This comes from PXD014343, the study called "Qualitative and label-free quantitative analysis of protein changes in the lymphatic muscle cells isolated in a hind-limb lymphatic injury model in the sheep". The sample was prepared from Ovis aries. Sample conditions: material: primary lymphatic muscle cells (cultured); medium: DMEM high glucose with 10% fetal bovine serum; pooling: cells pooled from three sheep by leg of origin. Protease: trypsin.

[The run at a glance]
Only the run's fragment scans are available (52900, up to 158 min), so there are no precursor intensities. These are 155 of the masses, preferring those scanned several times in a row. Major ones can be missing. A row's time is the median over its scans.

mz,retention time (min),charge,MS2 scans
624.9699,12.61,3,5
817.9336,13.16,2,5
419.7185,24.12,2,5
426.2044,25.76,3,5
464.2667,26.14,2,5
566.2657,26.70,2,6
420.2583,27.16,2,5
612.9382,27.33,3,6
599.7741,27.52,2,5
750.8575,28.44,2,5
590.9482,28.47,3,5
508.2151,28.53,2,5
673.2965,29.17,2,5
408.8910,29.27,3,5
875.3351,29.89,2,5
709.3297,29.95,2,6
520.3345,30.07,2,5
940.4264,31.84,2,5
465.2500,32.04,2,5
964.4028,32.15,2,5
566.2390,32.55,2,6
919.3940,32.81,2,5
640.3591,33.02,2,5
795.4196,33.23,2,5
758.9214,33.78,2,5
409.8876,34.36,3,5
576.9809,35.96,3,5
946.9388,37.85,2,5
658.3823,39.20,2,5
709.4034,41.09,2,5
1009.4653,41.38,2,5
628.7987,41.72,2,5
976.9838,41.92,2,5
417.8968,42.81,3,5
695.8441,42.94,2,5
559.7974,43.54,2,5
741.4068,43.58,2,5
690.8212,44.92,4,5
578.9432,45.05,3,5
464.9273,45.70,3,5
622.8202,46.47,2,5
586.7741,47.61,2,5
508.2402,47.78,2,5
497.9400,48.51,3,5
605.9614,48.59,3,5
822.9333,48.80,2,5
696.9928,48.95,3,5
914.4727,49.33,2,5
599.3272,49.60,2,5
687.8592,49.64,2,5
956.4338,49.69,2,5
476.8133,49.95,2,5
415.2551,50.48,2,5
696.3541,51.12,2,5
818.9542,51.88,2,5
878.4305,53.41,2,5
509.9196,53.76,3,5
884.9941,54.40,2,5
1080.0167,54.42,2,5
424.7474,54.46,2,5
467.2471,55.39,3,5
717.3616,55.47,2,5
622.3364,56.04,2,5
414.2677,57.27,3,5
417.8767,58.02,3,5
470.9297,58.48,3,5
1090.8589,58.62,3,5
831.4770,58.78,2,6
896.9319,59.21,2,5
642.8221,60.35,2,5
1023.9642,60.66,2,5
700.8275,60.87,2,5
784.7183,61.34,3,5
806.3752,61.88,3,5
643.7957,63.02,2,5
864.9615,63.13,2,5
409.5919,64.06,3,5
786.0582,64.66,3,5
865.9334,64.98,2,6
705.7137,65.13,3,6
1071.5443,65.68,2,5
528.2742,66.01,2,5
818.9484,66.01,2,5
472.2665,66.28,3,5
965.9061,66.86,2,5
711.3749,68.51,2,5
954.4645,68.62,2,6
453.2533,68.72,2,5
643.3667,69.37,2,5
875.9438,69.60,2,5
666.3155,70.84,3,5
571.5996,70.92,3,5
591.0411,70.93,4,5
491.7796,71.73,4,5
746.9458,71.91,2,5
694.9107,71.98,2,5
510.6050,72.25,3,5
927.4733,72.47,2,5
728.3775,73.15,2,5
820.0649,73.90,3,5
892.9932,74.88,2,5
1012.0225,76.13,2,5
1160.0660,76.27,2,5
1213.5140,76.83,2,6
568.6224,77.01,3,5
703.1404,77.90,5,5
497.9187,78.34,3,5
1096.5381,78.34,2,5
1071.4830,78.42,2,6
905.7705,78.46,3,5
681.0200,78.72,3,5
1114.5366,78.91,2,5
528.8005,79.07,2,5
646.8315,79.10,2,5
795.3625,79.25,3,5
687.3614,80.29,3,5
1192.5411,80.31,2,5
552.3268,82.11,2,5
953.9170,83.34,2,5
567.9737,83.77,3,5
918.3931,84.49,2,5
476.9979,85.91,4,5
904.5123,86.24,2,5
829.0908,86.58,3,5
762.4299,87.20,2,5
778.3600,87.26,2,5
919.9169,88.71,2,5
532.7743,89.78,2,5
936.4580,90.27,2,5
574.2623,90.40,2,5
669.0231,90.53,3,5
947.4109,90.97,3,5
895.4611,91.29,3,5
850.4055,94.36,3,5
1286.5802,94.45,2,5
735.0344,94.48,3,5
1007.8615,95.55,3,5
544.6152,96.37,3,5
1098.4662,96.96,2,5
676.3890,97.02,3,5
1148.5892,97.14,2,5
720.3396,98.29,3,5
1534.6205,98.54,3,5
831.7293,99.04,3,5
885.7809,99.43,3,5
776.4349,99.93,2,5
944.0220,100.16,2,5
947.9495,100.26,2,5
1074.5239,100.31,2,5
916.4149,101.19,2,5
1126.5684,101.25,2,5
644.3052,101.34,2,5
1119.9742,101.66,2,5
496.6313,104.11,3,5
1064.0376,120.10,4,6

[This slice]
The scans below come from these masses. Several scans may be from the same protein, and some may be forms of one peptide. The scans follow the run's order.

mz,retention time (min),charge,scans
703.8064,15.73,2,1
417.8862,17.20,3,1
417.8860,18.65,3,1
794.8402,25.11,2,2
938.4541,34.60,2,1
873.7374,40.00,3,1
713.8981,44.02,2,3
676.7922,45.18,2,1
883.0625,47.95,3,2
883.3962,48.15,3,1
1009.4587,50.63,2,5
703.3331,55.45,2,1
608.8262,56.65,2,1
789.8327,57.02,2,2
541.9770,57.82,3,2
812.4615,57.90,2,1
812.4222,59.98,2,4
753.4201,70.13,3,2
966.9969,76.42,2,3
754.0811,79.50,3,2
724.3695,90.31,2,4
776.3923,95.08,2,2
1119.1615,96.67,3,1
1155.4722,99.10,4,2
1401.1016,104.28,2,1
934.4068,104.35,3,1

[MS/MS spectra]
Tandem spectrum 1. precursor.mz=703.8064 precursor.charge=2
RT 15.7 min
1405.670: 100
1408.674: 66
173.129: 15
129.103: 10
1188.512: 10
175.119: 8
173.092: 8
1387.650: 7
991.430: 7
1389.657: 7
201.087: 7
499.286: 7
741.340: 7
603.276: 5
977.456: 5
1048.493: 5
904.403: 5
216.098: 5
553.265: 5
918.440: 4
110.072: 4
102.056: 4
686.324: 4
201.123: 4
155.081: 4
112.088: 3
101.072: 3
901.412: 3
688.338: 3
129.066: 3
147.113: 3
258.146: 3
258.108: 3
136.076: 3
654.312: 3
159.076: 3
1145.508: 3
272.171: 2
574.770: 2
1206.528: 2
Proposed sequence: AEGSASYSTYQDK
Match confidence: 99%
Protein: Membrane cofactor protein (JEQ12_004006, A0A835ZX79)
Fragment matches:
- y1-H2O, 129.103
- y11-H2O, 1188.512
- a2, 173.092
- y8, 991.430
- b2, 201.087
- y6, 741.340
- y7, 904.403
- y4, 553.265
- imm E, 102.056
- imm Q, 101.072
- y1, 147.113
- b3, 258.108
- imm Y, 136.076
- y5, 654.312
- y11, 1206.528

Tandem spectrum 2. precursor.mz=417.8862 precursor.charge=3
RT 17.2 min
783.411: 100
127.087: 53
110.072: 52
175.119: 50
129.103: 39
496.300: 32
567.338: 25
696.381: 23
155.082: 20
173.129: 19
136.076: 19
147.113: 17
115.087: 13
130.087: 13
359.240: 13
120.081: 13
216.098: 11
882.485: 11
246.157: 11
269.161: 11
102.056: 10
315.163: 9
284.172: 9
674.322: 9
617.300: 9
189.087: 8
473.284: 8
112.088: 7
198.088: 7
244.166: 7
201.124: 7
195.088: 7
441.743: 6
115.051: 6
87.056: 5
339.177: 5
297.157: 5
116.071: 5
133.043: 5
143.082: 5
Proposed sequence: GPGGTVSEAHLAR
Match confidence: 99%
Protein: Myoferlin (JEQ12_011508, A0A835ZJN5)
Fragment matches:
- y7, 783.411
- a2, 127.087
- imm H, 110.072
- y1, 175.119
- y4, 496.300
- y5, 567.338
- y6, 696.381
- b2, 155.082
- TV-CO internal, 173.129
- y3, 359.240
- GGT internal, 216.098
- y8, 882.485
- y2, 246.157
- imm E, 102.056
- y5(2+), 284.172
- imm R-NH3, 112.088
- GGT-H2O internal, 198.088
- TV internal, 201.124
- y8(2+), 441.743
- GG internal, 115.051
- GG-CO internal, 87.056

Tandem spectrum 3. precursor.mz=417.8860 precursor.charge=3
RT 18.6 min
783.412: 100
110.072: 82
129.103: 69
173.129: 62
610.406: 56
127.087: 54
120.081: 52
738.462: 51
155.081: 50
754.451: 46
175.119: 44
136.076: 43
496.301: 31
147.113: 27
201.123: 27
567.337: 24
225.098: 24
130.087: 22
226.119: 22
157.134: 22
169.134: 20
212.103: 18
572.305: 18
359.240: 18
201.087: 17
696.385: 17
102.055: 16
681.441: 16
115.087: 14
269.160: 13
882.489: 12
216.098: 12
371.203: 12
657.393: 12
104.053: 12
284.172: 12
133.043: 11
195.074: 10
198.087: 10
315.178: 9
Same precursor as scan 2. Shared peaks include scan 2's y1, y3, y4, y5, y5(2+), y6, y7 and y8.
Proposed sequence: GPGGTVSEAHLAR
Match confidence: 99%
Protein: Myoferlin (JEQ12_011508, A0A835ZJN5)
Fragment matches:
- y7, 783.412
- imm H, 110.072
- a2, 127.087
- b2, 155.081
- y1, 175.119
- y4, 496.301
- y5, 567.337
- b3, 212.103
- y3, 359.240
- y6, 696.385
- imm E, 102.055
- y8, 882.489
- GGT internal, 216.098
- y5(2+), 284.172
- GGT-H2O internal, 198.087

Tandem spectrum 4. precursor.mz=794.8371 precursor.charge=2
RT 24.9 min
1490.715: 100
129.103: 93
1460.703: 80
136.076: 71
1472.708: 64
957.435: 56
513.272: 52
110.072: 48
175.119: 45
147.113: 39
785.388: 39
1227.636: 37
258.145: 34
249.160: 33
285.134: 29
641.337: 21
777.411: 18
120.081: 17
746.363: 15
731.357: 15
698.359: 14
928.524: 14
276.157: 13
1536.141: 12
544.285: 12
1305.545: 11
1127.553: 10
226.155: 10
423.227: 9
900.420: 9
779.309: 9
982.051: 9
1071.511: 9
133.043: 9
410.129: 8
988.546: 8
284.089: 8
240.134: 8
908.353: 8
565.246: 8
Proposed sequence: EGDC[Carbamidomethyl]GLGDSGPPGASGR
Match confidence: 99%
Protein: Carboxypeptidase D (JEQ12_003238, A0A835ZXA0)
Fragment matches:
- y11, 957.435
- y1, 175.119
- y9, 785.388
- y7, 641.337
- y8, 698.359
- y6, 544.285
- y13, 1127.553
- y10, 900.420
- imm C(cam), 133.043
- b3-H2O, 284.089

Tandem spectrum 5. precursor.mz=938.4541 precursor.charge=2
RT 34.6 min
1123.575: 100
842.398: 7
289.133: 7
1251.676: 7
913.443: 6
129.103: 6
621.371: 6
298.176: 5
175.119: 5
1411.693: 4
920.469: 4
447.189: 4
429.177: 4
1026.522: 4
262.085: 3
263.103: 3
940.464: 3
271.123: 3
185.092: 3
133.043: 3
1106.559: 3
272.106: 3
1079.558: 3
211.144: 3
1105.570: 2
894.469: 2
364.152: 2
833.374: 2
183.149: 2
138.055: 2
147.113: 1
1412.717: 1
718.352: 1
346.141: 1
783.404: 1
Proposed sequence: FDTTC[Carbamidomethyl]KPLASTTQYSR
Match confidence: 90%
Protein: Myoferlin (JEQ12_011508, A0A835ZJN5)
Fragment matches:
- y10, 1123.575
- y7, 842.398
- C[Carbamidomethyl]K internal, 289.133
- y11, 1251.676
- y8, 913.443
- y1, 175.119
- y12, 1411.693
- b4-H2O, 447.189
- y9, 1026.522
- TC[Carbamidomethyl] internal, 262.085
- b2, 263.103
- imm C(cam), 133.043
- y10-NH3, 1106.559
- PL internal, 211.144
- y10-H2O, 1105.570
- b3, 364.152
- PL-CO internal, 183.149
- b3-H2O, 346.141

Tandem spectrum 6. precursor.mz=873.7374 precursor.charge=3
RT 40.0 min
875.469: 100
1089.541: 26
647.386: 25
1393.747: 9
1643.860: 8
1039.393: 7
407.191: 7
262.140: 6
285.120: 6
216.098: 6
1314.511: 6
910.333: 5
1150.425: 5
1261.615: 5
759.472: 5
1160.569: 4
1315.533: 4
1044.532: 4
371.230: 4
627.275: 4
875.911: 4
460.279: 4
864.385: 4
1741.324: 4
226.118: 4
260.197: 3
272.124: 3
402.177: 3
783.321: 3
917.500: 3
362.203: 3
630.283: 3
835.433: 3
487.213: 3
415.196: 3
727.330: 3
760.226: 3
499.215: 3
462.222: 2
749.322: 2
Proposed sequence: SSQPSPGTNEQSSATAGDSEQIAELK
Match confidence: 90%
Protein: USO1 vesicle transport factor (USO1, A0AC11AWX5)
Fragment matches:
- y10, 1089.541
- b3-H2O, 285.120
- y12, 1261.615
- y11, 1160.569
- y3-H2O, 371.230
- y4, 460.279
- y2, 260.197
- y8, 917.500
- b5, 487.213

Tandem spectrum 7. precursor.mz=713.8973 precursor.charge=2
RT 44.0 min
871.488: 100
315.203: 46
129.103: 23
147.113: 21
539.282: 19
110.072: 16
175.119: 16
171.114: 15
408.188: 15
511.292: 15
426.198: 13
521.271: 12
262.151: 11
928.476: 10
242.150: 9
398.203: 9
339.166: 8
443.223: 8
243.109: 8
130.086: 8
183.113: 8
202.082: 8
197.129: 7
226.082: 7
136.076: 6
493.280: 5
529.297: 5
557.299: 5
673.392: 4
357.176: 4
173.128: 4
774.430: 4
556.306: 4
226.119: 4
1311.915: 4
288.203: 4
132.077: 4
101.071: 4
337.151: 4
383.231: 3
Proposed sequence: LGASNLPTGTSLPAK
Match confidence: 99%
Protein: Solute carrier family 3 member 2 (SLC3A2, A0AC11CAZ6)
Fragment matches:
- y9, 871.488
- y3, 315.203
- y1-H2O, 129.103
- y1, 147.113
- b6-NH3, 539.282
- b2, 171.114
- b5-NH3, 426.198
- b3, 242.150
- b5, 443.223
- y1-NH3, 130.086
- SN internal, 202.082
- y7, 673.392
- PTGT internal, 357.176
- y8, 774.430
- b6, 556.306

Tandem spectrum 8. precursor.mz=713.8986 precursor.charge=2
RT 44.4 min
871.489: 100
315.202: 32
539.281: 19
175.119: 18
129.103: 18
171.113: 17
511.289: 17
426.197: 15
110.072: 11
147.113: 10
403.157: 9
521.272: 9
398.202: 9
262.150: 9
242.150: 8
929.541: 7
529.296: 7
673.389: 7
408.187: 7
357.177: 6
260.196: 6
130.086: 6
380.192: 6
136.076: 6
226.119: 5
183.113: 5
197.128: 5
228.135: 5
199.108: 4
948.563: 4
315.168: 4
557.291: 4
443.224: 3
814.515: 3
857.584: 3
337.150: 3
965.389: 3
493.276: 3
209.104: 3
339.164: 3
Same precursor as scan 7 and at about the same time. Shared peaks include scan 7's b2, b3, b5, y1, y3, y7 and y9.
Proposed sequence: LGASNLPTGTSLPAK
Match confidence: 99%
Protein: Solute carrier family 3 member 2 (SLC3A2, A0AC11CAZ6)
Fragment matches:
- y9, 871.489
- y3, 315.202
- b6-NH3, 539.281
- y1-H2O, 129.103
- b2, 171.113
- b5-NH3, 426.197
- y1, 147.113
- b3, 242.150
- y7, 673.389
- PTGT internal, 357.177
- y1-NH3, 130.086
- NL internal, 228.135
- PT internal, 199.108
- SNL internal, 315.168
- PTGTSL internal, 557.291
- b5, 443.224

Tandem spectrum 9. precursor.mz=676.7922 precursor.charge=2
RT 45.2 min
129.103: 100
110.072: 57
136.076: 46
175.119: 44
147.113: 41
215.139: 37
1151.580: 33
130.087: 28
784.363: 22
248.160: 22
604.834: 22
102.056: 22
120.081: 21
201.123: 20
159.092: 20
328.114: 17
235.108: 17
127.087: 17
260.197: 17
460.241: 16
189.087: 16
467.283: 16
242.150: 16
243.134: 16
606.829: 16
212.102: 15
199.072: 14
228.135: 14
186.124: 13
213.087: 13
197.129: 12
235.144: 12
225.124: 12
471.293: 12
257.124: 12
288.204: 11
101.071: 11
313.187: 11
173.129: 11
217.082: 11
Proposed sequence: DTEQVDNWMSK
Match confidence: 55%
Protein: Spectrin alpha, non-erythrocytic 1 (SPTAN1, A0AC11B4H6), if the peptide is right
Fragment matches:
- y1-H2O, 129.103
- y1, 147.113
- y1-NH3, 130.087
- imm E, 102.056
- imm W, 159.092
- b3-H2O, 328.114
- a2, 189.087
- b2-H2O, 199.072
- imm Q, 101.071
- b2, 217.082

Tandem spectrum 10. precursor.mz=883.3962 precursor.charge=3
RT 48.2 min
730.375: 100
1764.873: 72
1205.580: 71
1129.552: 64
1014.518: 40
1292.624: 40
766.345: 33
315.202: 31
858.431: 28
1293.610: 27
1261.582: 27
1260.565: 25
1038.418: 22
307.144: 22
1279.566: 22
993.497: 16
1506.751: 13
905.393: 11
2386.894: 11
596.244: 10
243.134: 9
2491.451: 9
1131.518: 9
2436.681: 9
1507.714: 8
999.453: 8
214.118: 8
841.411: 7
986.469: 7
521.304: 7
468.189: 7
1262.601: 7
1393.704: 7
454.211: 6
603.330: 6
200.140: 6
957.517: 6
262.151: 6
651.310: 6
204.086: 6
Proposed sequence: DSQHQGLYSDGAQMN[Deamidated]GVQPEEISR picked at isotope +1
Match confidence: 90%
Protein: USO1 vesicle transport factor (USO1, A0AC11AWX5)
Fragment matches:
- y6, 730.375
- y10, 1129.552
- y9, 1014.518
- b7, 766.345
- y7, 858.431
- b5, 596.244
- y7-NH3, 841.411
- b4, 468.189
- y8, 957.517
- y2, 262.151

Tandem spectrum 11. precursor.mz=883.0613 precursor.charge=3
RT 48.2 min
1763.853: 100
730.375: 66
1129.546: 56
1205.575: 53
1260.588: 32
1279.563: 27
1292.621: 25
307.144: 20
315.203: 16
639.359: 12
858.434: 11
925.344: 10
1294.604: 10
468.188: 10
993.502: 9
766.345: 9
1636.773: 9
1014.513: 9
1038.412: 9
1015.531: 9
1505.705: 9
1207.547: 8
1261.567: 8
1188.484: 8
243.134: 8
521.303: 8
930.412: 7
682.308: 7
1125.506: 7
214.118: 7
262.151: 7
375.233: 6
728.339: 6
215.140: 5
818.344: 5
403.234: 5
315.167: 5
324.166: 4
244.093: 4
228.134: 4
Proposed sequence: DSQHQGLYSDGAQMN[Deamidated]GVQPEEISR
Match confidence: 90%
Protein: USO1 vesicle transport factor (USO1, A0AC11AWX5)
Fragment matches:
- y6, 730.375
- y10, 1129.546
- y11, 1260.588
- y7, 858.434
- b4, 468.188
- b7, 766.345
- y9, 1014.513
- b11, 1188.484
- y2, 262.151
- y3, 375.233
- DGA internal, 244.093

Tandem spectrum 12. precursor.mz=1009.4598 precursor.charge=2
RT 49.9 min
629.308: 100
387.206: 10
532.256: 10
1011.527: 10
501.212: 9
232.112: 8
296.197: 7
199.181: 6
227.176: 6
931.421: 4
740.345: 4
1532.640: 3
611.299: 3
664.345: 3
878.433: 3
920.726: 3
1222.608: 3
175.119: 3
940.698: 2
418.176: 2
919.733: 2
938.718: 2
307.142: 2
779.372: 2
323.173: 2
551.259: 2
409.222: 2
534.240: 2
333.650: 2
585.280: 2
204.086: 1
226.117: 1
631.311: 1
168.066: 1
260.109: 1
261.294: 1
Proposed sequence: LIC[Carbamidomethyl]VGNDEWSSQPPQC[Carbamidomethyl]K
Match confidence: 90%
Protein: Membrane cofactor protein (JEQ12_004006, A0A835ZX79)
Fragment matches:
- y5, 629.308
- b3, 387.206
- y4, 532.256
- C[Carbamidomethyl]V-CO internal, 232.112
- a2, 199.181
- b2, 227.176
- y8, 931.421
- y6-NH3, 740.345
- y13, 1532.640
- y3-NH3, 418.176
- y2, 307.142
- QPP internal, 323.173
- QP internal, 226.117
- C[Carbamidomethyl]V internal, 260.109

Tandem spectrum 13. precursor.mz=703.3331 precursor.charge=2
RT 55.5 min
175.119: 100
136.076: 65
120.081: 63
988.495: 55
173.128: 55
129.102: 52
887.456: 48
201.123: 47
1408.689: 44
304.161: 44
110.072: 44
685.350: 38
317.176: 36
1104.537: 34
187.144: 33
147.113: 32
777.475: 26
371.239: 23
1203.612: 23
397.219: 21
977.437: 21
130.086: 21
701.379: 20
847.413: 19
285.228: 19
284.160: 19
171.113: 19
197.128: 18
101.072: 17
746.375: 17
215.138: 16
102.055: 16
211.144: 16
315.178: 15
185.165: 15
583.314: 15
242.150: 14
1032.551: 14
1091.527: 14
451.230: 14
Proposed sequence: EEIDWTTNELR
Match confidence: 15%
Also possible: EELDWTTNELR (prob. 15%); EKGSC[Carbamidomethyl]GGQARAER (prob. 15%)
Protein: Syntaxin 6 (STX6, A0AC11CI83), if the peptide is right
Fragment matches for the first candidate:
- y1, 175.119
- a1, 102.055
- y7-H2O(2+), 451.230

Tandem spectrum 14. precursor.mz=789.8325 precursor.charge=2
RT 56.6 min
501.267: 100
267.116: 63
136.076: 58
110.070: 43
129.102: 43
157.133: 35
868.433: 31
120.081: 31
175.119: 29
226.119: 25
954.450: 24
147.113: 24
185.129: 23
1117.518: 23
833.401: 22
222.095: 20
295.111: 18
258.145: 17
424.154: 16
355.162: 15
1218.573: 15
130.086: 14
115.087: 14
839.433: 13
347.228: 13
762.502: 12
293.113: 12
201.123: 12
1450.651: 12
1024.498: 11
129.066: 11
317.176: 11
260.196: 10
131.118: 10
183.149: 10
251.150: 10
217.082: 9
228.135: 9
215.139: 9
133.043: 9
Proposed sequence: MYEMSC[Carbamidomethyl]YLPQEK
Match confidence: 90%
Protein: Myoferlin (JEQ12_011508, A0A835ZJN5)
Fragment matches:
- y4, 501.267
- a2, 267.116
- imm Y, 136.076
- y1-H2O, 129.102
- y1, 147.113
- b2, 295.111
- y2-H2O, 258.145
- b3, 424.154
- PQE internal, 355.162
- y1-NH3, 130.086
- imm C(cam), 133.043

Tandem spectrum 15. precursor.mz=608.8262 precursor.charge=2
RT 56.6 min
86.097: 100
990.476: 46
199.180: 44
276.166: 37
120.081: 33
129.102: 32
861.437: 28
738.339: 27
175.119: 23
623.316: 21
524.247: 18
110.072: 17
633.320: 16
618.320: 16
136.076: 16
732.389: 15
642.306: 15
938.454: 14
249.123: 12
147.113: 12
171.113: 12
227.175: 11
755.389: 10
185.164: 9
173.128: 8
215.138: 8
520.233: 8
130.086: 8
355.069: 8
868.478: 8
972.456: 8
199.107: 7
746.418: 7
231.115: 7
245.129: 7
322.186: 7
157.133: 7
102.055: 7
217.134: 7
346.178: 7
Proposed sequence: LIEEVIEDTR
Match confidence: 99%
Protein: Myoferlin (JEQ12_011508, A0A835ZJN5)
Fragment matches:
- imm L/I, 86.097
- y8, 990.476
- a2, 199.180
- y2, 276.166
- y7, 861.437
- y1, 175.119
- y5, 633.320
- y6, 732.389
- b2, 227.175
- y4, 520.233
- y8-H2O, 972.456
- imm E, 102.055
Probable second peptide in the scan: TPFLLSGTSYK (2+, m/z 607.33): y1 147.113, b2 199.107, b3 346.178, y6 642.306, y7 755.389, y8 868.478

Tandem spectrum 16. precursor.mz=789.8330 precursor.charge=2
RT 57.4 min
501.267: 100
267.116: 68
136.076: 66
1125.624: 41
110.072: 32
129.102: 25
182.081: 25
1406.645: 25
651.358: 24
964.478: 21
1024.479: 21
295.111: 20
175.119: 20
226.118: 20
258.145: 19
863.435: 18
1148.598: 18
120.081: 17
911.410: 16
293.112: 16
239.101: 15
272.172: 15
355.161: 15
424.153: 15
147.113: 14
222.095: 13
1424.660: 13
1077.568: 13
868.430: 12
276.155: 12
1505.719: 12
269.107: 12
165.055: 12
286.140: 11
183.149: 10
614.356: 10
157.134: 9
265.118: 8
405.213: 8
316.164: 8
Same precursor as scan 14. Recurring here: scan 14's b2, b3, y1 and y4.
Proposed sequence: MYEMSC[Carbamidomethyl]YLPQEK
Match confidence: 99%
Protein: Myoferlin (JEQ12_011508, A0A835ZJN5)
Fragment matches:
- y4, 501.267
- a2, 267.116
- imm Y, 136.076
- y1-H2O, 129.102
- y8, 1024.479
- b2, 295.111
- PQ internal, 226.118
- y2-H2O, 258.145
- YE internal, 293.112
- PQE internal, 355.161
- b3, 424.153
- y1, 147.113
- y2, 276.155
- y5, 614.356
- YE-CO internal, 265.118

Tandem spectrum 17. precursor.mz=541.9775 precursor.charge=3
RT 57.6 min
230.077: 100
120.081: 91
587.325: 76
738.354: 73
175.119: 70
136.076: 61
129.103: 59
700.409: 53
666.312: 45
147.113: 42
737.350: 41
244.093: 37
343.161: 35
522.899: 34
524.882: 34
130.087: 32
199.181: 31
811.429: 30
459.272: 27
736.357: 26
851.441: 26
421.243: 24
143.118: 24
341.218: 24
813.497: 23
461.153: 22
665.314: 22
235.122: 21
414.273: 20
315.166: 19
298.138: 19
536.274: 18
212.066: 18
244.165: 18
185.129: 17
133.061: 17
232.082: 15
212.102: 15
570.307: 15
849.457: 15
Proposed sequence: DQLKPTQLLQNVAR
Match confidence: 90%
Protein: Myoferlin (JEQ12_011508, A0A835ZJN5)
Fragment matches:
- y5, 587.325
- y1, 175.119
- y6, 700.409
- b2, 244.093
- b7, 811.429
- y4, 459.272
- y7, 813.497

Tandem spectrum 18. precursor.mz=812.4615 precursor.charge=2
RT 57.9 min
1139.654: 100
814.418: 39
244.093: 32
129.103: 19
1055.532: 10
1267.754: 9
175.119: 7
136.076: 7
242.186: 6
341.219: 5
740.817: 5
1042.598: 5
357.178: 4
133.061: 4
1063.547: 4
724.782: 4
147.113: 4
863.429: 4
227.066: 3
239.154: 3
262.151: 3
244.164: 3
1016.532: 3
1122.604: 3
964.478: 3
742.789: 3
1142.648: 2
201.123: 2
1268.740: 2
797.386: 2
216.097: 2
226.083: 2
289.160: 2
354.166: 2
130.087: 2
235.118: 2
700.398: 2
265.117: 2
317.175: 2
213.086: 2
Proposed sequence: DQLKPTQLLQNVAR
Match confidence: 90%
Protein: Myoferlin (JEQ12_011508, A0A835ZJN5)
Fragment matches:
- y10, 1139.654
- b2, 244.093
- y11, 1267.754
- y1, 175.119
- LK internal, 242.186
- y9, 1042.598
- b3, 357.178
- b2-NH3, 227.066
- a2, 216.097
- b2-H2O, 226.083

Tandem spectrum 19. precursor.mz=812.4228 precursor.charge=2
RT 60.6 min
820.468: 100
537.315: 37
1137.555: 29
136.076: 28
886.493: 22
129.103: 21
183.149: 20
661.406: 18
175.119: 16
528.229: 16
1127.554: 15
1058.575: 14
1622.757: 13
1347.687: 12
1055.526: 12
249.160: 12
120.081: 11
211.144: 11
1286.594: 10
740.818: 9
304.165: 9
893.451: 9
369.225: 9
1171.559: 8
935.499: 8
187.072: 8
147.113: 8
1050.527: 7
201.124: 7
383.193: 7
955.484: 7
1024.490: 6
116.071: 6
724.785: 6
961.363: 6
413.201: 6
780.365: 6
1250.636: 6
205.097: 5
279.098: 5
Proposed sequence: IYPLSDDPSVPAPPR
Match confidence: 99%
Protein: Myoferlin (JEQ12_011508, A0A835ZJN5)
Fragment matches:
- y8, 820.468
- y5, 537.315
- y11, 1137.555
- imm Y, 136.076
- PL-CO internal, 183.149
- y1, 175.119
- PLSDD internal, 528.229
- y13, 1347.687
- a2, 249.160
- PL internal, 211.144
- y3, 369.225
- y9, 935.499
- y10, 1050.527
- LS internal, 201.124
- PLSD internal, 413.201
- y12, 1250.636

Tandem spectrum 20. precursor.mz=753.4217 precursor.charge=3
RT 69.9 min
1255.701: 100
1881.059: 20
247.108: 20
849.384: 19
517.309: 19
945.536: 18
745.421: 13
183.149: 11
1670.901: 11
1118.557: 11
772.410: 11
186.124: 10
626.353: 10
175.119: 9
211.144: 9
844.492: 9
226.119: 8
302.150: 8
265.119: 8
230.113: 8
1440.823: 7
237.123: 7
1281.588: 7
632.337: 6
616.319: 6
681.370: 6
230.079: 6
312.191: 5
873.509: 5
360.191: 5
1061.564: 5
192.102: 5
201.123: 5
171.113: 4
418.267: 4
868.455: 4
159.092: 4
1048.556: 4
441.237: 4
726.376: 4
Proposed sequence: YTLPLTEGKPNVTVLDTQIR
Match confidence: 90%
Protein: Myoferlin (JEQ12_011508, A0A835ZJN5)
Fragment matches:
- y11, 1255.701
- y17, 1881.059
- b2-H2O, 247.108
- y4, 517.309
- y8, 945.536
- y6, 745.421
- LP-CO internal, 183.149
- y15, 1670.901
- GK internal, 186.124
- PLTEGK internal, 626.353
- y1, 175.119
- LP internal, 211.144
- y7, 844.492
- b2, 265.119
- TQ internal, 230.113
- y13, 1440.823
- a2, 237.123
- y5, 632.337
- TLP internal, 312.191
- b3-H2O, 360.191
- VT internal, 201.123
- PLTE internal, 441.237

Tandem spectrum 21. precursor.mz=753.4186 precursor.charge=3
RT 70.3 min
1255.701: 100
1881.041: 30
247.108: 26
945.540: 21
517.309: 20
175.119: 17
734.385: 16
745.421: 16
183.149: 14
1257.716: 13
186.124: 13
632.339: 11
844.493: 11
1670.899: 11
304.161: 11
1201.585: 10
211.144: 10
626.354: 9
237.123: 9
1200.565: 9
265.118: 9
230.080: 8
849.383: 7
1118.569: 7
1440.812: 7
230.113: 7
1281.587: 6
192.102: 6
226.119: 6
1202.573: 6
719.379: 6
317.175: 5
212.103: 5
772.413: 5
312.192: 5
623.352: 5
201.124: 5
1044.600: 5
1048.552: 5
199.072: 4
Same precursor as scan 20 and at about the same time. Recurring here: scan 20's y5, y6, y7, y8, y11, y13, y15 and y17.
Proposed sequence: YTLPLTEGKPNVTVLDTQIR
Match confidence: 99%
Protein: Myoferlin (JEQ12_011508, A0A835ZJN5)
Fragment matches:
- y11, 1255.701
- y17, 1881.041
- b2-H2O, 247.108
- y8, 945.540
- y4, 517.309
- y1, 175.119
- y6, 745.421
- LP-CO internal, 183.149
- GK internal, 186.124
- y5, 632.339
- y7, 844.493
- y15, 1670.899
- LP internal, 211.144
- PLTEGK internal, 626.354
- a2, 237.123
- b2, 265.118
- y13, 1440.812
- TQ internal, 230.113
- PN internal, 212.103
- TLP internal, 312.192
- VT internal, 201.124
- y9, 1044.600

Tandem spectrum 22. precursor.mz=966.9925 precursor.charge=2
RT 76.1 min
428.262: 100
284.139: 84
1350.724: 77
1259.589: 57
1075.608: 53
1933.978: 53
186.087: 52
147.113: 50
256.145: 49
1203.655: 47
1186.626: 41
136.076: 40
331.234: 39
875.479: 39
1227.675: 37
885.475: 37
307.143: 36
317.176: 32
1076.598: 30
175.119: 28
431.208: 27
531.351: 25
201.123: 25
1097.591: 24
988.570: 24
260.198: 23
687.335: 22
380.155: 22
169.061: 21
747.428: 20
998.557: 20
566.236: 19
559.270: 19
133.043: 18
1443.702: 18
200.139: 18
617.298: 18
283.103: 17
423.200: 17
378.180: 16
Proposed sequence: GQNPWFQSIQTDTVAIK
Match confidence: 99%
Protein: Solute carrier family 3 member 2 (SLC3A2, A0AC11CAZ6)
Fragment matches:
- PW internal, 284.139
- y12, 1350.724
- y10, 1075.608
- b2, 186.087
- y1, 147.113
- PW-CO internal, 256.145
- y11, 1203.655
- y11-NH3, 1186.626
- y3, 331.234
- y8, 875.479
- PWF internal, 431.208
- y5, 531.351
- SI internal, 201.123
- y9, 988.570
- y2, 260.198
- b4-NH3, 380.155
- b2-NH3, 169.061
- y7, 747.428
- b5-NH3, 566.236
- PWFQ internal, 559.270
- b3-NH3, 283.103

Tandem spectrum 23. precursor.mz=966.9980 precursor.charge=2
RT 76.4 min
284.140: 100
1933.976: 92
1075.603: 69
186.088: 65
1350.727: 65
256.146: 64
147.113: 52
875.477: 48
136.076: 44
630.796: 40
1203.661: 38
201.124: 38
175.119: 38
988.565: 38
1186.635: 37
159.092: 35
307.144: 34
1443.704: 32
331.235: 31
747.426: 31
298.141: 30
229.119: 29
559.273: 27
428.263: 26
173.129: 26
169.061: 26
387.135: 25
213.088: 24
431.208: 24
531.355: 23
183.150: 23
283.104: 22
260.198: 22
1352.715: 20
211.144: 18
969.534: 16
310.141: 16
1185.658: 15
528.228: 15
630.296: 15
Same precursor as scan 22 and at about the same time. Shared peaks include scan 22's y3, y5, y7, y8, y9, y10, y11 and y12.
Proposed sequence: GQNPWFQSIQTDTVAIK
Match confidence: 99%
Protein: Solute carrier family 3 member 2 (SLC3A2, A0AC11CAZ6)
Fragment matches:
- PW internal, 284.140
- y10, 1075.603
- b2, 186.088
- y12, 1350.727
- PW-CO internal, 256.146
- y1, 147.113
- y8, 875.477
- y11, 1203.661
- SI internal, 201.124
- y9, 988.565
- y11-NH3, 1186.635
- imm W, 159.092
- y3, 331.235
- y7, 747.426
- SI-CO internal, 173.129
- b2-NH3, 169.061
- PWF internal, 431.208
- y5, 531.355
- b3-NH3, 283.104
- y2, 260.198
- y11-H2O, 1185.658

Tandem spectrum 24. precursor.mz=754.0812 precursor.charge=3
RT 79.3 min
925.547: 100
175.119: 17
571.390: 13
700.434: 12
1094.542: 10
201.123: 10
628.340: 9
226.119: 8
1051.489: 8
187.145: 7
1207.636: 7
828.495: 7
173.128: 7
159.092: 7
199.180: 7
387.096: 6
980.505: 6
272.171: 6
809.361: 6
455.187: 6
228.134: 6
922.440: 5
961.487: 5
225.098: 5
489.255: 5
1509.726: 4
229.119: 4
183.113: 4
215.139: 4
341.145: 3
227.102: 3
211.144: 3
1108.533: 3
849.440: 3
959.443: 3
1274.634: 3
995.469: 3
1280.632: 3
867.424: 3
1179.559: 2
Proposed sequence: GTSLELEHLNLQPQEGLLLR
Match confidence: 90%
Protein: Solute carrier family 3 member 2 (SLC3A2, A0AC11CAZ6)
Fragment matches:
- y8, 925.547
- y1, 175.119
- y5, 571.390
- y6, 700.434
- b10, 1094.542
- SL internal, 201.123
- QP internal, 226.119
- b11, 1207.636
- y7, 828.495
- SL-CO internal, 173.128
- b9, 980.505
- LN internal, 228.134
- SL-H2O internal, 183.113
- b8, 867.424

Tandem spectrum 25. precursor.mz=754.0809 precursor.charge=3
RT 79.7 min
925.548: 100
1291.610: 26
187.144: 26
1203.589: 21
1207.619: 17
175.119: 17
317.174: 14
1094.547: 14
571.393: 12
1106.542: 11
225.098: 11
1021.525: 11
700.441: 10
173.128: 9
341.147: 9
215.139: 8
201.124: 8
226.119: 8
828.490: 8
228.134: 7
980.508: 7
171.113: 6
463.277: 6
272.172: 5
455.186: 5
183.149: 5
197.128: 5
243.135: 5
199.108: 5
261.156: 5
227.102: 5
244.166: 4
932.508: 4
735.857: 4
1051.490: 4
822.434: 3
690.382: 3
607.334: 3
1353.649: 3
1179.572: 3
Same precursor as scan 24 and at about the same time. The peaks in common include scan 24's b9, b10, y1, y5, y6, y7 and y8.
Proposed sequence: GTSLELEHLNLQPQEGLLLR
Match confidence: 90%
Protein: Solute carrier family 3 member 2 (SLC3A2, A0AC11CAZ6)
Fragment matches:
- y8, 925.548
- y1, 175.119
- b10, 1094.547
- y5, 571.393
- y6, 700.441
- SL-CO internal, 173.128
- LE-CO internal, 215.139
- SL internal, 201.124
- QP internal, 226.119
- y7, 828.490
- LN internal, 228.134
- b9, 980.508
- GL internal, 171.113
- y8(2+), 463.277
- LE internal, 243.135

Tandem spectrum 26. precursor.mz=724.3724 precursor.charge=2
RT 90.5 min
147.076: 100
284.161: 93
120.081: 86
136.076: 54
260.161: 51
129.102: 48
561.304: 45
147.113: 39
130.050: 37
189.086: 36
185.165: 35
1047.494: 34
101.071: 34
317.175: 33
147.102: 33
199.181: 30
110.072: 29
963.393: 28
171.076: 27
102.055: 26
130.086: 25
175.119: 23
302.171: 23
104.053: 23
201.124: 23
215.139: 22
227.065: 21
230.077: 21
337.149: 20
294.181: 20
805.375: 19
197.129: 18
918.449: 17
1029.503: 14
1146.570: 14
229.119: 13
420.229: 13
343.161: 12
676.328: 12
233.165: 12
Proposed sequence: STLVEIEDWLDK
Match confidence: 99%
Protein: Myoferlin (JEQ12_011508, A0A835ZJN5)
Fragment matches:
- b3-H2O, 284.161
- y1-H2O, 129.102
- y4, 561.304
- y1, 147.113
- b2, 189.086
- y8, 1047.494
- b2-H2O, 171.076
- imm E, 102.055
- y1-NH3, 130.086
- b3, 302.171
- y6, 805.375
- y7, 918.449
- y8-H2O, 1029.503
- y9, 1146.570
- y5, 676.328

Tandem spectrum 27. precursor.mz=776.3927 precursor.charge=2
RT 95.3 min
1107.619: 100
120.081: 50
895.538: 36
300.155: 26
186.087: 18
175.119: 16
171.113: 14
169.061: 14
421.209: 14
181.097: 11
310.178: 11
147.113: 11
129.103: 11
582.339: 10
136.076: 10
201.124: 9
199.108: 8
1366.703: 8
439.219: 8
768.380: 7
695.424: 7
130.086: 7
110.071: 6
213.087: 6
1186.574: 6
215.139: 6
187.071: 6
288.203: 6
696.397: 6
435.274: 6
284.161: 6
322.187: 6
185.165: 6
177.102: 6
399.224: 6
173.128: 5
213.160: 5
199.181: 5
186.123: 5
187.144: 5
Proposed sequence: GQSGDPDSLLFLFR
Match confidence: 99%
Protein: Solute carrier family 3 member 2 (SLC3A2, A0AC11CAZ6)
Fragment matches:
- y9, 1107.619
- imm F, 120.081
- y7, 895.538
- b2, 186.087
- y1, 175.119
- b2-NH3, 169.061
- y4, 582.339
- SL internal, 201.124
- y12, 1366.703
- y5, 695.424
- DP internal, 213.087
- y3, 435.274
- y2, 322.187
- SL-CO internal, 173.128

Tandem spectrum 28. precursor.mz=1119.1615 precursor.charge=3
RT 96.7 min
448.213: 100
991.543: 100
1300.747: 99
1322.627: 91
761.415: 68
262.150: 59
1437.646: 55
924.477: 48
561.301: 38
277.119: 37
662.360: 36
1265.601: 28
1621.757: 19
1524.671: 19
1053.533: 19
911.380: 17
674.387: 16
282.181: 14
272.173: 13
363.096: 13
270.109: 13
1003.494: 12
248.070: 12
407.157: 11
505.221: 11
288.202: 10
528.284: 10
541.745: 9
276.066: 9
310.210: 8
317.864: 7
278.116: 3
Proposed sequence: DIFEYNEVVTYSC[Carbamidomethyl]DPSNGPDEYSLIGESR
Match confidence: 90%
Protein: Membrane cofactor protein (JEQ12_004006, A0A835ZX79)
Fragment matches:
- y4, 448.213
- y12, 1322.627
- y7, 761.415
- y2, 262.150
- y8, 924.477
- y5, 561.301
- FE internal, 277.119
- y11, 1265.601
- y9, 1053.533
- b7, 911.380
- y6, 674.387
- SC[Carbamidomethyl]D internal, 363.096
- GPD internal, 270.109
- SC[Carbamidomethyl] internal, 248.070
- EYN internal, 407.157
- b4, 505.221
- C[Carbamidomethyl]D internal, 276.066
- YN internal, 278.116

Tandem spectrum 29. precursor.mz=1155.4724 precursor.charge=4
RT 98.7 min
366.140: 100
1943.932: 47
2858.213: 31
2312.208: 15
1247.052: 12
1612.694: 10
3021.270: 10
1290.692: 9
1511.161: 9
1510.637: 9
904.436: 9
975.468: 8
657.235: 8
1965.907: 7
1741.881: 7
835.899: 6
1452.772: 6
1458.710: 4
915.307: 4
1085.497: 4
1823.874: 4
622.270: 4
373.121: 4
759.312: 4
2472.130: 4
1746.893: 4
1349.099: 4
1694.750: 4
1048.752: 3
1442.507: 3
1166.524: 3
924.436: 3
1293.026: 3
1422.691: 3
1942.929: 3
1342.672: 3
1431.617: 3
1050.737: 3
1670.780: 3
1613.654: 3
Proposed sequence: unknown

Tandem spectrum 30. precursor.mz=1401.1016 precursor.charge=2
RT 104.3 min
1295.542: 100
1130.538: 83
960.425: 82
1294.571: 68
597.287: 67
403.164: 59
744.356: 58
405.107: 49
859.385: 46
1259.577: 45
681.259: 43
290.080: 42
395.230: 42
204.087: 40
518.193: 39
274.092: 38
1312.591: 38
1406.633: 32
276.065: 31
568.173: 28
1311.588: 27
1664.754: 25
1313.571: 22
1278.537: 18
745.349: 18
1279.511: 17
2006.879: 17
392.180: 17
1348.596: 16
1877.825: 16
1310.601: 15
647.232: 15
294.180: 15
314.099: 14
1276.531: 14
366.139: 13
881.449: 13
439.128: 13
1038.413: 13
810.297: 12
Proposed sequence: IYDC[Carbamidomethyl]ELEDVEEFEGLTDFSDTFK
Match confidence: 99%
Protein: Myoferlin (JEQ12_011508, A0A835ZJN5)
Fragment matches:
- y10, 1130.538
- y8, 960.425
- y5, 597.287
- C[Carbamidomethyl]EL internal, 403.164
- y6, 744.356
- DC[Carbamidomethyl]E internal, 405.107
- y7, 859.385
- y11, 1259.577
- b5, 681.259
- C[Carbamidomethyl]E internal, 290.080
- y3, 395.230
- DC[Carbamidomethyl]EL internal, 518.193
- y12, 1406.633
- DC[Carbamidomethyl] internal, 276.065
- YDC[Carbamidomethyl]E internal, 568.173
- y14, 1664.754
- b3, 392.180
- y2, 294.180
- YDC[Carbamidomethyl] internal, 439.128
- b8, 1038.413

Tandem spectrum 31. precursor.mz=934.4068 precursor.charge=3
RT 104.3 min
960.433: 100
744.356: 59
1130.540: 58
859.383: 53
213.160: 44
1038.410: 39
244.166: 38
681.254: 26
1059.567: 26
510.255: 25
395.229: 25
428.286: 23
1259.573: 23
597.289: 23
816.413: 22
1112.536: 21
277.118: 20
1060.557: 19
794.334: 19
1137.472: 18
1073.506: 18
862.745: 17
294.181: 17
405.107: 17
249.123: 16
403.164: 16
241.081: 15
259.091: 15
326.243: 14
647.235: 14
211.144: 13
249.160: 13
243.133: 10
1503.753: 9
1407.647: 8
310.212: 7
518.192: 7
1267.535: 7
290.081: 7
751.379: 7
The same neutral mass as scan 30, at another charge and at about the same time. Shared peaks include scan 30's y2, y3, y5, y6, y7, y8, y10 and y11.
Proposed sequence: IYDC[Carbamidomethyl]ELEDVEEFEGLTDFSDTFK
Match confidence: 99%
Protein: Myoferlin (JEQ12_011508, A0A835ZJN5)
Fragment matches:
- y8, 960.433
- y6, 744.356
- y10, 1130.540
- y7, 859.383
- b8, 1038.410
- b5, 681.254
- y4, 510.255
- y3, 395.229
- y11, 1259.573
- y5, 597.289
- y10-H2O, 1112.536
- EF internal, 277.118
- b6, 794.334
- b9, 1137.472
- y9, 1073.506
- y2, 294.181
- DC[Carbamidomethyl]E internal, 405.107
- TF internal, 249.123
- C[Carbamidomethyl]EL internal, 403.164
- EE-H2O internal, 241.081
- EE internal, 259.091
- a2, 249.160
- EL internal, 243.133
- DC[Carbamidomethyl]EL internal, 518.192
- C[Carbamidomethyl]E internal, 290.081

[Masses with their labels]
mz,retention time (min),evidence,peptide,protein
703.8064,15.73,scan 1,AEGSASYSTYQDK,Membrane cofactor protein (A0A835ZX79)
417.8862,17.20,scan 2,GPGGTVSEAHLAR,Myoferlin (A0A835ZJN5)
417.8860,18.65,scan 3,GPGGTVSEAHLAR,Myoferlin (A0A835ZJN5)
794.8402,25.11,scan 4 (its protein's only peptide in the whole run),EGDC[Carbamidomethyl]GLGDSGPPGASGR,Carboxypeptidase D (A0A835ZXA0) (rests on one peptide)
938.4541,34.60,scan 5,FDTTC[Carbamidomethyl]KPLASTTQYSR,Myoferlin (A0A835ZJN5)
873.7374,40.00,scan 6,SSQPSPGTNEQSSATAGDSEQIAELK,USO1
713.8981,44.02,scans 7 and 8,LGASNLPTGTSLPAK,SLC3A2
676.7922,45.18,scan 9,DTEQVDNWMSK (uncertain),"SPTAN1, if the peptide is right"
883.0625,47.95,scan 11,DSQHQGLYSDGAQMN[Deamidated]GVQPEEISR,USO1
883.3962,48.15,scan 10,DSQHQGLYSDGAQMN[Deamidated]GVQPEEISR picked at isotope +1,USO1
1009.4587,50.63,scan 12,LIC[Carbamidomethyl]VGNDEWSSQPPQC[Carbamidomethyl]K,Membrane cofactor protein (A0A835ZX79)
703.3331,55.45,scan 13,EEIDWTTNELR (only a guess),"STX6, if the peptide is right"
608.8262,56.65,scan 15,LIEEVIEDTR,Myoferlin (A0A835ZJN5)
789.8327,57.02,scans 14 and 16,MYEMSC[Carbamidomethyl]YLPQEK,Myoferlin (A0A835ZJN5)
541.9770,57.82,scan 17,DQLKPTQLLQNVAR,Myoferlin (A0A835ZJN5)
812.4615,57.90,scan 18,DQLKPTQLLQNVAR,Myoferlin (A0A835ZJN5)
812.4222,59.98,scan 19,IYPLSDDPSVPAPPR,Myoferlin (A0A835ZJN5)
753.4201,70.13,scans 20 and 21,YTLPLTEGKPNVTVLDTQIR,Myoferlin (A0A835ZJN5)
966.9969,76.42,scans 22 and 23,GQNPWFQSIQTDTVAIK,SLC3A2
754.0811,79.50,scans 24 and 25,GTSLELEHLNLQPQEGLLLR,SLC3A2
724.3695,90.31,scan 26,STLVEIEDWLDK,Myoferlin (A0A835ZJN5)
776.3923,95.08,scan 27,GQSGDPDSLLFLFR,SLC3A2
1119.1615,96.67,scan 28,DIFEYNEVVTYSC[Carbamidomethyl]DPSNGPDEYSLIGESR,Membrane cofactor protein (A0A835ZX79)
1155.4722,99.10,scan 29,not assigned,-
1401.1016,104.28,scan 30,IYDC[Carbamidomethyl]ELEDVEEFEGLTDFSDTFK,Myoferlin (A0A835ZJN5)
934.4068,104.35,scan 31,IYDC[Carbamidomethyl]ELEDVEEFEGLTDFSDTFK,Myoferlin (A0A835ZJN5)

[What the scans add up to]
- Scans 1, 12 and 28: 3 peptides of Membrane cofactor protein (JEQ12_004006, A0A835ZX79). These scans cover residues 991-1036 and 1149-1161 of its 1167 residues.
- Scans 2, 3, 5, 14, 15, 16, 17, 18, 19, 20, 21, 26, 30 and 31: 9 peptides of Myoferlin (JEQ12_011508, A0A835ZJN5). These scans cover residues 168-180, 606-621, 694-723, 749-760, 1499-1521, 1545-1559, 1624-1635 and 1688-1701 of its 2080 residues.
- Scans 6, 10 and 11: 2 peptides of USO1 vesicle transport factor (USO1, A0AC11AWX5). These scans cover residues 722-745 and 776-801 of its 972 residues.
- Scans 7, 8, 22, 23, 24, 25 and 27: 4 peptides of Solute carrier family 3 member 2 (SLC3A2, A0AC11CAZ6). These scans cover residues 260-276, 458-471, 525-539 and 553-572 of its 577 residues.